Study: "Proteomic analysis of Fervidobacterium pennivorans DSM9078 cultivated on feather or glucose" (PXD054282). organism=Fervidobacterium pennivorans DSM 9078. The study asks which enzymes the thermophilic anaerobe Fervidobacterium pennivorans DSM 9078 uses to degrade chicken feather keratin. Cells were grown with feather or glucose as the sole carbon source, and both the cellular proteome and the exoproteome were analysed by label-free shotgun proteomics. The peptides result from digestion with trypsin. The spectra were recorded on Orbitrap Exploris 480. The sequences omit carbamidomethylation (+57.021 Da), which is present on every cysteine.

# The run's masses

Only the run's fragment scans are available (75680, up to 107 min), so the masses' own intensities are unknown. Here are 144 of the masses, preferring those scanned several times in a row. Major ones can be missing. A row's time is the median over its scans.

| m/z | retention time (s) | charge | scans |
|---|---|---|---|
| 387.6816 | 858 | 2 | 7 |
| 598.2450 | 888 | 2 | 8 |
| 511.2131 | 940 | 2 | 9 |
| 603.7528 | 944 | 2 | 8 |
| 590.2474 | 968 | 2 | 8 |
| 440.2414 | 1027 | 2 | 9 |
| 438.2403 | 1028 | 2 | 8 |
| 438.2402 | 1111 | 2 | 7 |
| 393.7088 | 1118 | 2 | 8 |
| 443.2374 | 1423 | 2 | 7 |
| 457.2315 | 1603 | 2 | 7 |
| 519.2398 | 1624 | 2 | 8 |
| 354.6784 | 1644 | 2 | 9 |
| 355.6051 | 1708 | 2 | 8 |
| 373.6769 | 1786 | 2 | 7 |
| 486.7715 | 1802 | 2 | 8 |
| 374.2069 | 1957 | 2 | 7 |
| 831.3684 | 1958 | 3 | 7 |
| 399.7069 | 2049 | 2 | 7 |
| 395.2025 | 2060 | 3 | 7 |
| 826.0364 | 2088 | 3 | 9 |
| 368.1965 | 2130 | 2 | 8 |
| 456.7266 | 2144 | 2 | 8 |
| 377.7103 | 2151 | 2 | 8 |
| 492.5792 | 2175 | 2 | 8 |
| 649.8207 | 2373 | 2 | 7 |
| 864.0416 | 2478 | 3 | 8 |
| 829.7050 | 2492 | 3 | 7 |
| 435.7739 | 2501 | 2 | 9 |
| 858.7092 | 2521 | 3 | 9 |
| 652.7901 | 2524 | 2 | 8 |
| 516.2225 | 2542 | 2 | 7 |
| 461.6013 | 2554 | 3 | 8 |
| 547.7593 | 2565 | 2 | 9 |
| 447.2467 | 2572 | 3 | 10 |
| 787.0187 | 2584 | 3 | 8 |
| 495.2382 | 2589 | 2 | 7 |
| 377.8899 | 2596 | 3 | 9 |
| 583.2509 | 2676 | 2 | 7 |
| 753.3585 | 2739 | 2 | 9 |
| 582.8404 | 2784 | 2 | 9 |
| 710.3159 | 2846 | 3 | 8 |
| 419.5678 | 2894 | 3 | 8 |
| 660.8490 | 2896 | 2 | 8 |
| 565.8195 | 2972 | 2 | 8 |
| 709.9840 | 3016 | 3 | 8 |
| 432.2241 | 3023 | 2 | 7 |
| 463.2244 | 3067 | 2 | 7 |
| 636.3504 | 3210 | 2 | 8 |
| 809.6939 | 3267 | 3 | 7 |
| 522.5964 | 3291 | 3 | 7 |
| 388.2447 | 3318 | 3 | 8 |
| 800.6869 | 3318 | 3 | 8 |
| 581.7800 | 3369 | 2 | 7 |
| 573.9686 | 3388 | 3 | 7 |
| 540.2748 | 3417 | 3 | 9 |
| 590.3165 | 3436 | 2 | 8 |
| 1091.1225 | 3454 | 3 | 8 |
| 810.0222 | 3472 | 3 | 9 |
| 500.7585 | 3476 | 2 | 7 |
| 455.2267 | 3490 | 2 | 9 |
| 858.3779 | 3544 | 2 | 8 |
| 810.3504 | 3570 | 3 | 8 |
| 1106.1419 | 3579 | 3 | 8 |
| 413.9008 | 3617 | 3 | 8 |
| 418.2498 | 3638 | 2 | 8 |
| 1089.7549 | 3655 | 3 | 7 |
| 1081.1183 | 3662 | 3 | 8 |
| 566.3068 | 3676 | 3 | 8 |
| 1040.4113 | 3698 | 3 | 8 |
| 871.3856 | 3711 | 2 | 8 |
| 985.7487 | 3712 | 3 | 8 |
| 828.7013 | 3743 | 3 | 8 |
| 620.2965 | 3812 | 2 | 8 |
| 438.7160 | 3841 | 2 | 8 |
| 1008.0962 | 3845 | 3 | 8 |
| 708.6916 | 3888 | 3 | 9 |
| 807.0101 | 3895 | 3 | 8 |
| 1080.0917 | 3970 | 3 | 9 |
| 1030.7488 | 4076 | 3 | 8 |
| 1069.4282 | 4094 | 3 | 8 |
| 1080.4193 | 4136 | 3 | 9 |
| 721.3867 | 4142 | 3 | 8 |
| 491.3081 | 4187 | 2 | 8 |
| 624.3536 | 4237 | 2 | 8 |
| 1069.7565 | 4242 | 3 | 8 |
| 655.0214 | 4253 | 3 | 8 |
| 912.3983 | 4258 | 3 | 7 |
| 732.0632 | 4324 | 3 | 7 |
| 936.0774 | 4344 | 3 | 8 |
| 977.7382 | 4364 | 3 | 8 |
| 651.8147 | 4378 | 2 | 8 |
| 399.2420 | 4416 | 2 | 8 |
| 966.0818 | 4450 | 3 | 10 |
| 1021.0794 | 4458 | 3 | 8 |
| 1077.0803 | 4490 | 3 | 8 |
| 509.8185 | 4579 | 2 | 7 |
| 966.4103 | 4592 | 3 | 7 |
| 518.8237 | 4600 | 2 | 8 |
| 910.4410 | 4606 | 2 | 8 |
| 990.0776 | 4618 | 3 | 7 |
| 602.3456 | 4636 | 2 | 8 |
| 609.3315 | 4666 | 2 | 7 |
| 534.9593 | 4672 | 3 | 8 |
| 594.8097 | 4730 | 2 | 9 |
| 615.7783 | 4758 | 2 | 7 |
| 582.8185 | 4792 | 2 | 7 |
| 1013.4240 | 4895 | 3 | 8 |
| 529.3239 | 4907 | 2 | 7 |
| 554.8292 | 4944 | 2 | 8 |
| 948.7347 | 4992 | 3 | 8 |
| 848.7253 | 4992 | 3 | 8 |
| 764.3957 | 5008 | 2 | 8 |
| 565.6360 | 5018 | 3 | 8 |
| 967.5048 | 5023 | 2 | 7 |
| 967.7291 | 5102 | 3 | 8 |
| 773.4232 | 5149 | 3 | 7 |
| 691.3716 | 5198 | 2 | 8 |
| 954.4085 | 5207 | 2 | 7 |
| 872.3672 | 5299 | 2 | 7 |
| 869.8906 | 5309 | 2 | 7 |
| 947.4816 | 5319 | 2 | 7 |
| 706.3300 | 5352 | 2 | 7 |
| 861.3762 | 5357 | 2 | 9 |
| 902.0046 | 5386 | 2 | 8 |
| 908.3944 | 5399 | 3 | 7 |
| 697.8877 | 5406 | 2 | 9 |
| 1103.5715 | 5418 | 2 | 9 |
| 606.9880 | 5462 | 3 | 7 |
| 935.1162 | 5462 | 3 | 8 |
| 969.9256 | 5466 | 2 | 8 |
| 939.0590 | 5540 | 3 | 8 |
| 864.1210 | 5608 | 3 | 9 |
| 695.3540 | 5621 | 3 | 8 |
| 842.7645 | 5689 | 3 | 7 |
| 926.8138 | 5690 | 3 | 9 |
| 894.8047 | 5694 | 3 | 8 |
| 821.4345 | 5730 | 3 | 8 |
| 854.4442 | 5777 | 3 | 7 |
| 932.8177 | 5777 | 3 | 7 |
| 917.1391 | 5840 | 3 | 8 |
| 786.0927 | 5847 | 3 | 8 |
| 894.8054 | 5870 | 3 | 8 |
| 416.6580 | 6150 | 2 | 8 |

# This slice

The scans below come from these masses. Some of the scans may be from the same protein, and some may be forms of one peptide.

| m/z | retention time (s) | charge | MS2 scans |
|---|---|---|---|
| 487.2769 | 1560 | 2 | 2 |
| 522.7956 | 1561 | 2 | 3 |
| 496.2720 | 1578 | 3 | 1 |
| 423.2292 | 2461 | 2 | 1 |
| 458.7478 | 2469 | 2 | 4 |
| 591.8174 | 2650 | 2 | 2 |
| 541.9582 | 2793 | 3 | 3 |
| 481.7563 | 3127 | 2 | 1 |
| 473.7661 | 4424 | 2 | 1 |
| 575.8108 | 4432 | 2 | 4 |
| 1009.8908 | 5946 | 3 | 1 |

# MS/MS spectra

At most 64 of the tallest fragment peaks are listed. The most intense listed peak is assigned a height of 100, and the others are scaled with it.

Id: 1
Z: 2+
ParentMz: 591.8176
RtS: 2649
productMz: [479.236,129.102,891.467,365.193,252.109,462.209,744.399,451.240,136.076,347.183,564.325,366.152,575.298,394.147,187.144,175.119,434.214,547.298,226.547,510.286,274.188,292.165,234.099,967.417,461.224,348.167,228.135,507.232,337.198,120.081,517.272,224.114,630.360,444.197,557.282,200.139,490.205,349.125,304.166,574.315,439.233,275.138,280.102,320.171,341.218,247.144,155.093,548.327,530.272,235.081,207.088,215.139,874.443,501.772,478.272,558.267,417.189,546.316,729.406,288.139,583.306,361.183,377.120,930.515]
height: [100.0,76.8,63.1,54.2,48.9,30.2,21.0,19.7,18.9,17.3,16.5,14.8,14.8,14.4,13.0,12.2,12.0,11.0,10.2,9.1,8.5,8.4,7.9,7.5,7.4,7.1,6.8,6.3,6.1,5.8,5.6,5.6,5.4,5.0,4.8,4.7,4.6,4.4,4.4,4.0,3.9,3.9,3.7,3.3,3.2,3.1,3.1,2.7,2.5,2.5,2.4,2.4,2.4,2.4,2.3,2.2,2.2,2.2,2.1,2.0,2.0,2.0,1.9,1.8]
What each peak is: 175.119 is y1, 274.188 is y2, 517.272 is y4, 630.360 is y5, 744.399 is y6, 891.467 is y7, 510.286 is y8 2+, 292.165 is b2, 439.233 is b3, 874.443 is y7-NH3, 501.772 is y8-NH3 2+, 275.138 is b2-NH3, 583.306 is parent-NH3 2+, 120.081 is imm F, 136.076 is imm Y
Candidates:
#1 YKFNLNEVR | 99%
From: ABC-type dipeptide transport system, periplasmic component (Ferpe_0761, H9UBI5)

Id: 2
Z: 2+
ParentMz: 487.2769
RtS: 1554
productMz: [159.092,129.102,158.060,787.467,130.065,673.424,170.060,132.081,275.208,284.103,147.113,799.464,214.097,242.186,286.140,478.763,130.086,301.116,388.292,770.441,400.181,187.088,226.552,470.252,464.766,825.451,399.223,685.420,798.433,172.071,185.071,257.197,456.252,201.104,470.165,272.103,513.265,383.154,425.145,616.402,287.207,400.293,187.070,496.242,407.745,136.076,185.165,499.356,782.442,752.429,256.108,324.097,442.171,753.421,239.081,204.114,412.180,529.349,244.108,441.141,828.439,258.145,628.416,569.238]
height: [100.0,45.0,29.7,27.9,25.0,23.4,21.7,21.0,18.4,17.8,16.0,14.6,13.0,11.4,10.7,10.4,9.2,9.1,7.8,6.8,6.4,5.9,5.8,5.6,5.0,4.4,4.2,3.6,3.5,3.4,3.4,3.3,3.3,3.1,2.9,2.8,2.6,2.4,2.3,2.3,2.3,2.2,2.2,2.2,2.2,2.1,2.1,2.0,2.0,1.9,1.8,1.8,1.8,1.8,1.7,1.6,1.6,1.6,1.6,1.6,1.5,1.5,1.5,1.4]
What each peak is: 147.113 is y1, 275.208 is y2, 388.292 is y3, 616.402 is y5, 673.424 is y6, 787.467 is y7, 129.102 is y1-H2O, 130.086 is y1-NH3, 257.197 is y2-H2O, 770.441 is y7-NH3, 284.103 is b2-NH3, 470.165 is b4-NH3, 569.238 is b5-NH3, 478.763 is parent-NH3 2+, 172.071 is int. NG, 187.070 is int. GE, 242.186 is int. LK, 286.140 is int. GEV, 301.116 is int. NGE, 399.223 is int. GEVL, 400.181 is int. NGEV, 159.092 is imm W
Candidates:
#1 WNGEVLKK | 99%
From: ABC-type dipeptide transport system, periplasmic component (Ferpe_0761, H9UBI5)

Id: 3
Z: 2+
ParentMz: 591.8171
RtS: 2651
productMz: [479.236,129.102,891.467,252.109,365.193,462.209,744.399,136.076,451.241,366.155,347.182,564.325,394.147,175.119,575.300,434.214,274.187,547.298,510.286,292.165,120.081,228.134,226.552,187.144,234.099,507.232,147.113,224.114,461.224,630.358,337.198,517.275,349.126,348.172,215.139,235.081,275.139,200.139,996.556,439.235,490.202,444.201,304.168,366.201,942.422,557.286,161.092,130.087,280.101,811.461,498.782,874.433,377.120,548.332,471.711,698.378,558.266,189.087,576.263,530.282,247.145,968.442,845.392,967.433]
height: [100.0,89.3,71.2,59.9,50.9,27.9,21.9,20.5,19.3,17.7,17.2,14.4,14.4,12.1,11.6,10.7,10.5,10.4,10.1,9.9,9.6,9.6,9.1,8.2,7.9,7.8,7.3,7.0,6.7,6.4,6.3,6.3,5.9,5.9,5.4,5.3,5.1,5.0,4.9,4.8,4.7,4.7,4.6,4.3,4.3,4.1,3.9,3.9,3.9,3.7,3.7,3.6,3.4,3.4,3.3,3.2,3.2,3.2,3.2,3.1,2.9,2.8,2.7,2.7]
Same precursor as scan 1 and at about the same time. Shared peaks include scan 1's b3, y1, y2, y4, y5, y6, y7 and y8 2+.
What each peak is: 175.119 is y1, 274.187 is y2, 517.275 is y4, 630.358 is y5, 744.399 is y6, 891.467 is y7, 510.286 is y8 2+, 292.165 is b2, 439.235 is b3, 275.139 is b2-NH3, 120.081 is imm F, 136.076 is imm Y
Candidates:
#1 YKFNLNEVR | 99%
From: ABC-type dipeptide transport system, periplasmic component (Ferpe_0761, H9UBI5)

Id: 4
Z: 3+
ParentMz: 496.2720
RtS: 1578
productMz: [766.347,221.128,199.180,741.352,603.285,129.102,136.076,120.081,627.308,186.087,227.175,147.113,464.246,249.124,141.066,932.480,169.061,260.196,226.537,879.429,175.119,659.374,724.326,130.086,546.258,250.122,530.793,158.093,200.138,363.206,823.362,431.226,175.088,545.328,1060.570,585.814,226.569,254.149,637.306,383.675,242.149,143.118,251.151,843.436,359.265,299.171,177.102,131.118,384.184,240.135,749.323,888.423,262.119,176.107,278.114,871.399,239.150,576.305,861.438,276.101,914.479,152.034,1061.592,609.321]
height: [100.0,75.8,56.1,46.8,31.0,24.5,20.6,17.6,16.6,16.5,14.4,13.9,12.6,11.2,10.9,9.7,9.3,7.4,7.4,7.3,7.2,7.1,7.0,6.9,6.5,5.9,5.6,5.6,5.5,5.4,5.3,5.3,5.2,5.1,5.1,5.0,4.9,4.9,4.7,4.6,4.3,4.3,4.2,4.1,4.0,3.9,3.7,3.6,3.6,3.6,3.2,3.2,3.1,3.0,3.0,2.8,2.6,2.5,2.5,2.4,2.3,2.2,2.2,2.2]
What each peak is: 147.113 is y1, 260.196 is y2, 359.265 is y3, 545.328 is y5, 659.374 is y6, 861.438 is y7, 431.226 is y7 2+, 932.480 is y8, 1060.570 is y9, 530.793 is y9 2+, 186.087 is b2, 299.171 is b3, 129.102 is y1-H2O, 130.086 is y1-NH3, 843.436 is y7-H2O, 914.479 is y8-H2O, 585.814 is y10-H2O 2+, 169.061 is b2-NH3, 158.093 is a2
Candidates:
#1 ANLQKAW(+15.99)NGEVLK | 90%
From: ABC-type dipeptide transport system, periplasmic component (Ferpe_0761, H9UBI5)

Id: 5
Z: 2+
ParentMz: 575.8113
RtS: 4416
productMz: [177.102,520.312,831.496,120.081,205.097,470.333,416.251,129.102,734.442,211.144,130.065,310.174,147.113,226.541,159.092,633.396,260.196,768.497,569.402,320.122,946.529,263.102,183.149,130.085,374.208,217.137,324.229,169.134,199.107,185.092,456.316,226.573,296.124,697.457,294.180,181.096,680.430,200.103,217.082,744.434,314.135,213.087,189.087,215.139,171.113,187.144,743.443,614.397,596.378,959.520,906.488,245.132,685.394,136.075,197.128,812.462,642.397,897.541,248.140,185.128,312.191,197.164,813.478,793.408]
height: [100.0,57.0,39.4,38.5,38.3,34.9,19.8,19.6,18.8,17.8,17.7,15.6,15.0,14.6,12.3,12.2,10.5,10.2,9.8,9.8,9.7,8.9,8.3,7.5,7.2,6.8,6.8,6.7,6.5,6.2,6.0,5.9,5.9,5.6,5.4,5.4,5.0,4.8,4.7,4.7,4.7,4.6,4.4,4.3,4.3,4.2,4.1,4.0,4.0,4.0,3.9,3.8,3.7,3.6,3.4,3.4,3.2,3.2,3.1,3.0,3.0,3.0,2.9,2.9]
What each peak is: 147.113 is y1, 310.174 is y2, 520.312 is y4, 633.396 is y5, 734.442 is y6, 831.496 is y7, 416.251 is y7 2+, 946.529 is y8, 205.097 is b2, 320.122 is b3, 129.102 is y1-H2O, 130.085 is y1-NH3, 813.478 is y7-H2O, 177.102 is a2, 171.113 is int. PT-CO, 181.096 is int. PT-H2O, 183.149 is int. LP-CO, 185.092 is int. DP-CO, 187.144 is int. TL-CO, 197.128 is int. TL-H2O, 199.107 is int. PT, 211.144 is int. LP, 213.087 is int. DP, 215.139 is int. TL, 263.102 is int. FD, 294.180 is int. PTL-H2O, 296.124 is int. DPT-H2O, 312.191 is int. PTL, 314.135 is int. DPT, 324.229 is int. LPL, 374.208 is int. PLY, 685.394 is int. PTLPLY, 120.081 is imm F, 136.075 is imm Y
Candidates:
#1 GFDPTLPLYK | 99%
From: ABC-type dipeptide transport system, periplasmic component (Ferpe_0761, H9UBI5)

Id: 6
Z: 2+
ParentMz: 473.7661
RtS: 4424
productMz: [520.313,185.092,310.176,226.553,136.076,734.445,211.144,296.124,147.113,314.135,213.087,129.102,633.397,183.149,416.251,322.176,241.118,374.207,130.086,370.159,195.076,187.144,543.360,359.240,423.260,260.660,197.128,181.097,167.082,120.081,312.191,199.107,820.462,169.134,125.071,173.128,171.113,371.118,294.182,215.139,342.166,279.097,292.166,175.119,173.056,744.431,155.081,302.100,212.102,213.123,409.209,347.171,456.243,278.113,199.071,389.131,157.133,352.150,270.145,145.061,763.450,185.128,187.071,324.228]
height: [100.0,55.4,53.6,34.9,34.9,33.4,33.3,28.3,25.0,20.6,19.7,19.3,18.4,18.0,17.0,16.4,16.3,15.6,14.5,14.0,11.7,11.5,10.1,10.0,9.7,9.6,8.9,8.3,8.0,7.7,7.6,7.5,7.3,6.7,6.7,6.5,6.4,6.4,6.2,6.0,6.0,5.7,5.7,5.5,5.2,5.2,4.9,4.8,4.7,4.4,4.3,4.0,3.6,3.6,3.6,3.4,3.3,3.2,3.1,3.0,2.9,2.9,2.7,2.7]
Against scan 5, the neutral mass is about 204.09 Da lighter. Shared peaks include that scan's y1, y2, y4, y5, y6 and y7 2+.
What each peak is: 147.113 is y1, 310.176 is y2, 423.260 is y3, 520.313 is y4, 260.660 is y4 2+, 633.397 is y5, 734.445 is y6, 416.251 is y7 2+, 213.087 is b2, 314.135 is b3, 129.102 is y1-H2O, 130.086 is y1-NH3, 292.166 is y2-H2O, 195.076 is b2-H2O, 296.124 is b3-H2O, 409.209 is b4-H2O, 185.092 is a2, 171.113 is int. PT-CO, 181.097 is int. PT-H2O, 183.149 is int. LP-CO, 187.144 is int. TL-CO, 197.128 is int. TL-H2O, 199.107 is int. PT, 211.144 is int. LP, 215.139 is int. TL, 294.182 is int. PTL-H2O, 312.191 is int. PTL, 324.228 is int. LPL, 374.207 is int. PLY, 136.076 is imm Y
Candidates:
#1 DPTLPLYK | 99%
From: ABC-type dipeptide transport system, periplasmic component (Ferpe_0761, H9UBI5)

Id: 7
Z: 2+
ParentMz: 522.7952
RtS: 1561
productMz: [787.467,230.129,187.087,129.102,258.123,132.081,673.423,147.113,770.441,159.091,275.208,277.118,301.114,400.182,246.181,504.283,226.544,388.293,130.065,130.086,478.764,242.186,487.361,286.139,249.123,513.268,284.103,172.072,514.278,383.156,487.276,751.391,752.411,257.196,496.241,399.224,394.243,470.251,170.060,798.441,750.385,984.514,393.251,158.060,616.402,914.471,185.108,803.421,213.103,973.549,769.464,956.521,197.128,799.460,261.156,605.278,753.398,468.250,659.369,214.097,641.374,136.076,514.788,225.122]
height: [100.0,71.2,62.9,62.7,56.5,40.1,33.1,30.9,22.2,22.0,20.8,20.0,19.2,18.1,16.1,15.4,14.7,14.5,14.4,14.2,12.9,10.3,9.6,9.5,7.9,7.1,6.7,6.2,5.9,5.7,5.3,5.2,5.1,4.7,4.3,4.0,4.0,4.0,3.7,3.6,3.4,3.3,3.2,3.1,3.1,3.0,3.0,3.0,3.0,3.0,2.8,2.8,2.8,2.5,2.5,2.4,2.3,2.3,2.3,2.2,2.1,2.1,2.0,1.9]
Relative to scan 2, this peptide measures about 71.04 Da heavier. The peaks in common include scan 2's y1, y2, y3, y5, y6 and y7.
What each peak is: 147.113 is y1, 275.208 is y2, 388.293 is y3, 487.361 is y4, 616.402 is y5, 673.423 is y6, 787.467 is y7, 973.549 is y8, 487.276 is y8 2+, 258.123 is b2, 129.102 is y1-H2O, 130.086 is y1-NH3, 257.196 is y2-H2O, 769.464 is y7-H2O, 770.441 is y7-NH3, 956.521 is y8-NH3, 478.764 is y8-NH3 2+, 230.129 is a2, 514.278 is parent-NH3 2+, 172.072 is int. NG, 242.186 is int. LK, 286.139 is int. GEV, 301.114 is int. NGE, 399.224 is int. GEVL, 400.182 is int. NGEV, 159.091 is imm W
Candidates:
#1 AWNGEVLKK | 99%
From: ABC-type dipeptide transport system, periplasmic component (Ferpe_0761, H9UBI5)

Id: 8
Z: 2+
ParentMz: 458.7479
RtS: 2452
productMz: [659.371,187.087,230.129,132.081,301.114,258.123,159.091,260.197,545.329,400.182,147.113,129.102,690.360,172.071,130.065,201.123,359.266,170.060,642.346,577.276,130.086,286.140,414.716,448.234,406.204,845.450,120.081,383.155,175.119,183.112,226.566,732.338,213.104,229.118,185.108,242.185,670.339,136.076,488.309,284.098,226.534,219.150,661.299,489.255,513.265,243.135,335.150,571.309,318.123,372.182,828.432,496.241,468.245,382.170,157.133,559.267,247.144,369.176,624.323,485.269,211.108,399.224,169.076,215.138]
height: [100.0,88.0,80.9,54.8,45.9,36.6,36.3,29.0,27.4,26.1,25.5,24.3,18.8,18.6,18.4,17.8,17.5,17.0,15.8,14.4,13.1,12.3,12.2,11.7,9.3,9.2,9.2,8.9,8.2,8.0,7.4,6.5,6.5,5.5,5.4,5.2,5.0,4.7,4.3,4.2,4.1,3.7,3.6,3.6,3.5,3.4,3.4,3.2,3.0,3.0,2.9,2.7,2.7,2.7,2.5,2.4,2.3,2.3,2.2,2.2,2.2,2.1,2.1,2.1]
Against scan 7, the neutral mass is about 128.09 Da lighter. Recurring here: scan 7's b2 and y1. Moved by the same mass: scan 7's y3 to 260.197 (y2 here), y4 to 359.266 (y3 here), y5 to 488.309 (y4 here), y6 to 545.329 (y5 here), y7 to 659.371 (y6 here).
What each peak is: 147.113 is y1, 260.197 is y2, 359.266 is y3, 488.309 is y4, 545.329 is y5, 659.371 is y6, 845.450 is y7, 258.123 is b2, 129.102 is y1-H2O, 130.086 is y1-NH3, 242.185 is y2-H2O, 642.346 is y6-NH3, 828.432 is y7-NH3, 414.716 is y7-NH3 2+, 230.129 is a2, 172.071 is int. NG, 201.123 is int. EV-CO, 211.108 is int. EV-H2O, 229.118 is int. EV, 286.140 is int. GEV, 301.114 is int. NGE, 399.224 is int. GEVL, 400.182 is int. NGEV, 159.091 is imm W
Candidates:
#1 AWNGEVLK | 99%
From: ABC-type dipeptide transport system, periplasmic component (Ferpe_0761, H9UBI5)

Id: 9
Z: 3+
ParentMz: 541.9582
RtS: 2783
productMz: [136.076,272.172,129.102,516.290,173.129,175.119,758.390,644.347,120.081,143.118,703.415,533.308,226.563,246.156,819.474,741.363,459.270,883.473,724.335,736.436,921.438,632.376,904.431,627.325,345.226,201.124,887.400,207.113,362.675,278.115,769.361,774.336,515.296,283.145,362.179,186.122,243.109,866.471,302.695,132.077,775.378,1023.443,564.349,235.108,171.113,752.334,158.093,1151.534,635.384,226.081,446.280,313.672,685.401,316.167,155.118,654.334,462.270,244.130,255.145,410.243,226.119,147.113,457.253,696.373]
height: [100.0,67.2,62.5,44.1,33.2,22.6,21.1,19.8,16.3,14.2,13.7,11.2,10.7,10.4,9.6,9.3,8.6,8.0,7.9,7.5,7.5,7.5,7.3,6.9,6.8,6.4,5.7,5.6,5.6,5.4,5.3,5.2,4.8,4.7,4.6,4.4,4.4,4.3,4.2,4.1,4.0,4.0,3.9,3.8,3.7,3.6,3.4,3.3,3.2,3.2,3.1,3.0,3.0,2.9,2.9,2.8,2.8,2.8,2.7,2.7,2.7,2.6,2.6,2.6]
What each peak is: 175.119 is y1, 246.156 is y2, 345.226 is y3, 459.270 is y4, 516.290 is y5, 644.347 is y6, 758.390 is y7, 171.113 is b2, 446.280 is b4, 533.308 is b5, 632.376 is b6, 703.415 is b7, 866.471 is b8, 158.093 is y1-NH3, 627.325 is y6-NH3, 741.363 is y7-NH3, 904.431 is y8-NH3, 654.334 is y12-H2O 2+, 515.296 is b5-H2O, 685.401 is b7-H2O, 143.118 is a2, 207.113 is int. FS-CO, 235.108 is int. FS, 243.109 is int. NQ, 278.115 is int. YN, 462.270 is int. KFSV, 120.081 is imm F, 136.076 is imm Y
Candidates:
#1 GIKFSVAYNQGNVAR | 99%
From: ABC-type dipeptide transport system, periplasmic component (Ferpe_0761, H9UBI5)

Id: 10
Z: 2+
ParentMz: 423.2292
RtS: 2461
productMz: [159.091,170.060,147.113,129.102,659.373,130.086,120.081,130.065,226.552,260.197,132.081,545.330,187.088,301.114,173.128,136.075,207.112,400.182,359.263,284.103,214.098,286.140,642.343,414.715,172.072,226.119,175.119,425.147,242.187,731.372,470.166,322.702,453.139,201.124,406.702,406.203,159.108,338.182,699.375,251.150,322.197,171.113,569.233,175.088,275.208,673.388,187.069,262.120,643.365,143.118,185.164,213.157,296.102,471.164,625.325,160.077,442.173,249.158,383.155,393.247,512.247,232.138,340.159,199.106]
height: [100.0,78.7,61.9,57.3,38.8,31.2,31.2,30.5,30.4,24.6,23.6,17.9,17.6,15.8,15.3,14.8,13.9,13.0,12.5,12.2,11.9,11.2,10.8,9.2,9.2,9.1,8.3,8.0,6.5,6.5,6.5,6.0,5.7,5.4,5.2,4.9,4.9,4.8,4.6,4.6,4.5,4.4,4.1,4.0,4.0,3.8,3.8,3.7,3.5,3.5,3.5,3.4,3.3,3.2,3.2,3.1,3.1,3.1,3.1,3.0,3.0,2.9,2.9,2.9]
Against scan 8, this peptide measures about 71.04 Da lighter. The peaks in common include scan 8's y1, y2, y3, y5 and y6.
What each peak is: 147.113 is y1, 260.197 is y2, 359.263 is y3, 545.330 is y5, 659.373 is y6, 129.102 is y1-H2O, 130.086 is y1-NH3, 242.187 is y2-H2O, 642.343 is y6-NH3, 284.103 is b2-NH3, 470.166 is b4-NH3, 569.233 is b5-NH3, 414.715 is parent-NH3 2+, 286.140 is int. GEV, 301.114 is int. NGE, 400.182 is int. NGEV, 159.091 is imm W
Candidates:
#1 WNGEVLK | 99%
From: ABC-type dipeptide transport system, periplasmic component (Ferpe_0761, H9UBI5)

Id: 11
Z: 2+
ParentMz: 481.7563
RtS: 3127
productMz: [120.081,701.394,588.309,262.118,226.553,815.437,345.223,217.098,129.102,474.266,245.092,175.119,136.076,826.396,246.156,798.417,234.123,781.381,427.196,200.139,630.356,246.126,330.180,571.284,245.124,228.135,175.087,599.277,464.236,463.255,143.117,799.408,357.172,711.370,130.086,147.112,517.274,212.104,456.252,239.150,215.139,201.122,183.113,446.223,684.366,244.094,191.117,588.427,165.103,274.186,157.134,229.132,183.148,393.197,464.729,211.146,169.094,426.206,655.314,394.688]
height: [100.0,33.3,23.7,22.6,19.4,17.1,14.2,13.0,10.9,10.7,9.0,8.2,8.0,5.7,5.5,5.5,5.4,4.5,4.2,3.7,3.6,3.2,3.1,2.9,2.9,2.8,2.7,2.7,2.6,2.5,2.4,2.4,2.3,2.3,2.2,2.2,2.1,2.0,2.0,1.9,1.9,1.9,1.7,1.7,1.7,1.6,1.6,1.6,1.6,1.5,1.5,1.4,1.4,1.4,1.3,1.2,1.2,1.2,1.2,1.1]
What each peak is: 246.156 is y2, 345.223 is y3, 474.266 is y4, 588.309 is y5, 701.394 is y6, 815.437 is y7, 262.118 is b2, 229.132 is y2-NH3, 456.252 is y4-H2O, 571.284 is y5-NH3, 684.366 is y6-NH3, 245.092 is b2-NH3, 234.123 is a2, 200.139 is int. NL-CO, 228.135 is int. NL, 244.094 is int. NE, 120.081 is imm F
Candidates:
#1 FNLNEVRA | 99%
From: ABC-type dipeptide transport system, periplasmic component (Ferpe_0761, H9UBI5)

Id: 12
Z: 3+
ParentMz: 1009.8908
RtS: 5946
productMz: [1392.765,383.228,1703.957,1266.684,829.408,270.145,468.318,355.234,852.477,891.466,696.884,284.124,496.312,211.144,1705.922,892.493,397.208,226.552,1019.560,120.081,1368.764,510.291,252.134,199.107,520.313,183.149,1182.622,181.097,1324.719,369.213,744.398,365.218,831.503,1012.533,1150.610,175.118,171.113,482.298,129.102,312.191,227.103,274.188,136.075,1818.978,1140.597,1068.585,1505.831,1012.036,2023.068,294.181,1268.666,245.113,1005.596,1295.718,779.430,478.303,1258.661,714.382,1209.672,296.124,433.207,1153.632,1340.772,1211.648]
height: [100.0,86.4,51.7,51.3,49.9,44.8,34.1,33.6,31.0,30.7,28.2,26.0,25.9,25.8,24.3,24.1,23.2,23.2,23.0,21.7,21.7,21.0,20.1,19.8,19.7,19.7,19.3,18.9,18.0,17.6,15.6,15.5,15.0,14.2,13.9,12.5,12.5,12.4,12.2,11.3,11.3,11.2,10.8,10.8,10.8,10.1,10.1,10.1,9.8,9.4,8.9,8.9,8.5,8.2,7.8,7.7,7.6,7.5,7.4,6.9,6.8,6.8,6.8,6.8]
Relative to scan 1, the neutral mass is about 1845.03 Da heavier. Recurring here: that scan's y1, y2, y6, y7 and y8 2+.
What each peak is: 175.118 is y1, 274.188 is y2, 744.398 is y6, 891.466 is y7, 1019.560 is y8, 510.291 is y8 2+, 1182.622 is y9, 1295.718 is y10, 1392.765 is y11, 696.884 is y11 2+, 1505.831 is y12, 1703.957 is y14, 852.477 is y14 2+, 1818.978 is y15, 2023.068 is y17, 1012.036 is y17 2+, 1068.585 is y18 2+, 1153.632 is y20 2+, 1266.684 is y22 2+, 211.144 is b2, 312.191 is b3, 383.228 is b4, 496.312 is b5, 779.430 is b8, 1005.596 is b10, 1209.672 is b12, 1324.719 is b13, 294.181 is b3-H2O, 365.218 is b4-H2O, 478.303 is b5-H2O, 183.149 is a2, 355.234 is a4, 468.318 is a5, 171.113 is int. GL, 181.097 is int. PT-H2O, 199.107 is int. PT, 227.103 is int. PE, 252.134 is int. PTA-H2O, 270.145 is int. PTA, 284.124 is int. PEG, 397.208 is int. LPEG, 433.207 is int. LGFD, 120.081 is imm F, 136.075 is imm Y, 1012.533 is y17 2+ M+1
Candidates:
#1 IPTALPEGLLGFDPTLPLYKFNLNEVR | 99%
From: ABC-type dipeptide transport system, periplasmic component (Ferpe_0761, H9UBI5)

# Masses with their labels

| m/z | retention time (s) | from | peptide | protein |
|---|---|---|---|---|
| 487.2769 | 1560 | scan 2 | WNGEVLKK | ABC-type dipeptide transport system, periplasmic component (H9UBI5) |
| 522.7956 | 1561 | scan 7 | AWNGEVLKK | ABC-type dipeptide transport system, periplasmic component (H9UBI5) |
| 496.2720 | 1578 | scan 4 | ANLQKAW(+15.99)NGEVLK | ABC-type dipeptide transport system, periplasmic component (H9UBI5) |
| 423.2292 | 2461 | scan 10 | WNGEVLK | ABC-type dipeptide transport system, periplasmic component (H9UBI5) |
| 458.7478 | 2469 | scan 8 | AWNGEVLK | ABC-type dipeptide transport system, periplasmic component (H9UBI5) |
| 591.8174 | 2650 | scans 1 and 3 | YKFNLNEVR | ABC-type dipeptide transport system, periplasmic component (H9UBI5) |
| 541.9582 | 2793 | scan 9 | GIKFSVAYNQGNVAR | ABC-type dipeptide transport system, periplasmic component (H9UBI5) |
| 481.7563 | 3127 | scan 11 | FNLNEVRA | ABC-type dipeptide transport system, periplasmic component (H9UBI5) |
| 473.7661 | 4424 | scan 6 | DPTLPLYK | ABC-type dipeptide transport system, periplasmic component (H9UBI5) |
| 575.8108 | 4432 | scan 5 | GFDPTLPLYK | ABC-type dipeptide transport system, periplasmic component (H9UBI5) |
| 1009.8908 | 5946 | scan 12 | IPTALPEGLLGFDPTLPLYKFNLNEVR | ABC-type dipeptide transport system, periplasmic component (H9UBI5) |

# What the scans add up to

- Scans 1, 2, 3, 4, 5, 6, 7, 8, 9, 10, 11 and 12: 11 peptides of ABC-type dipeptide transport system, periplasmic component (Ferpe_0761, H9UBI5). These scans cover residues 398-453 of its 615 residues.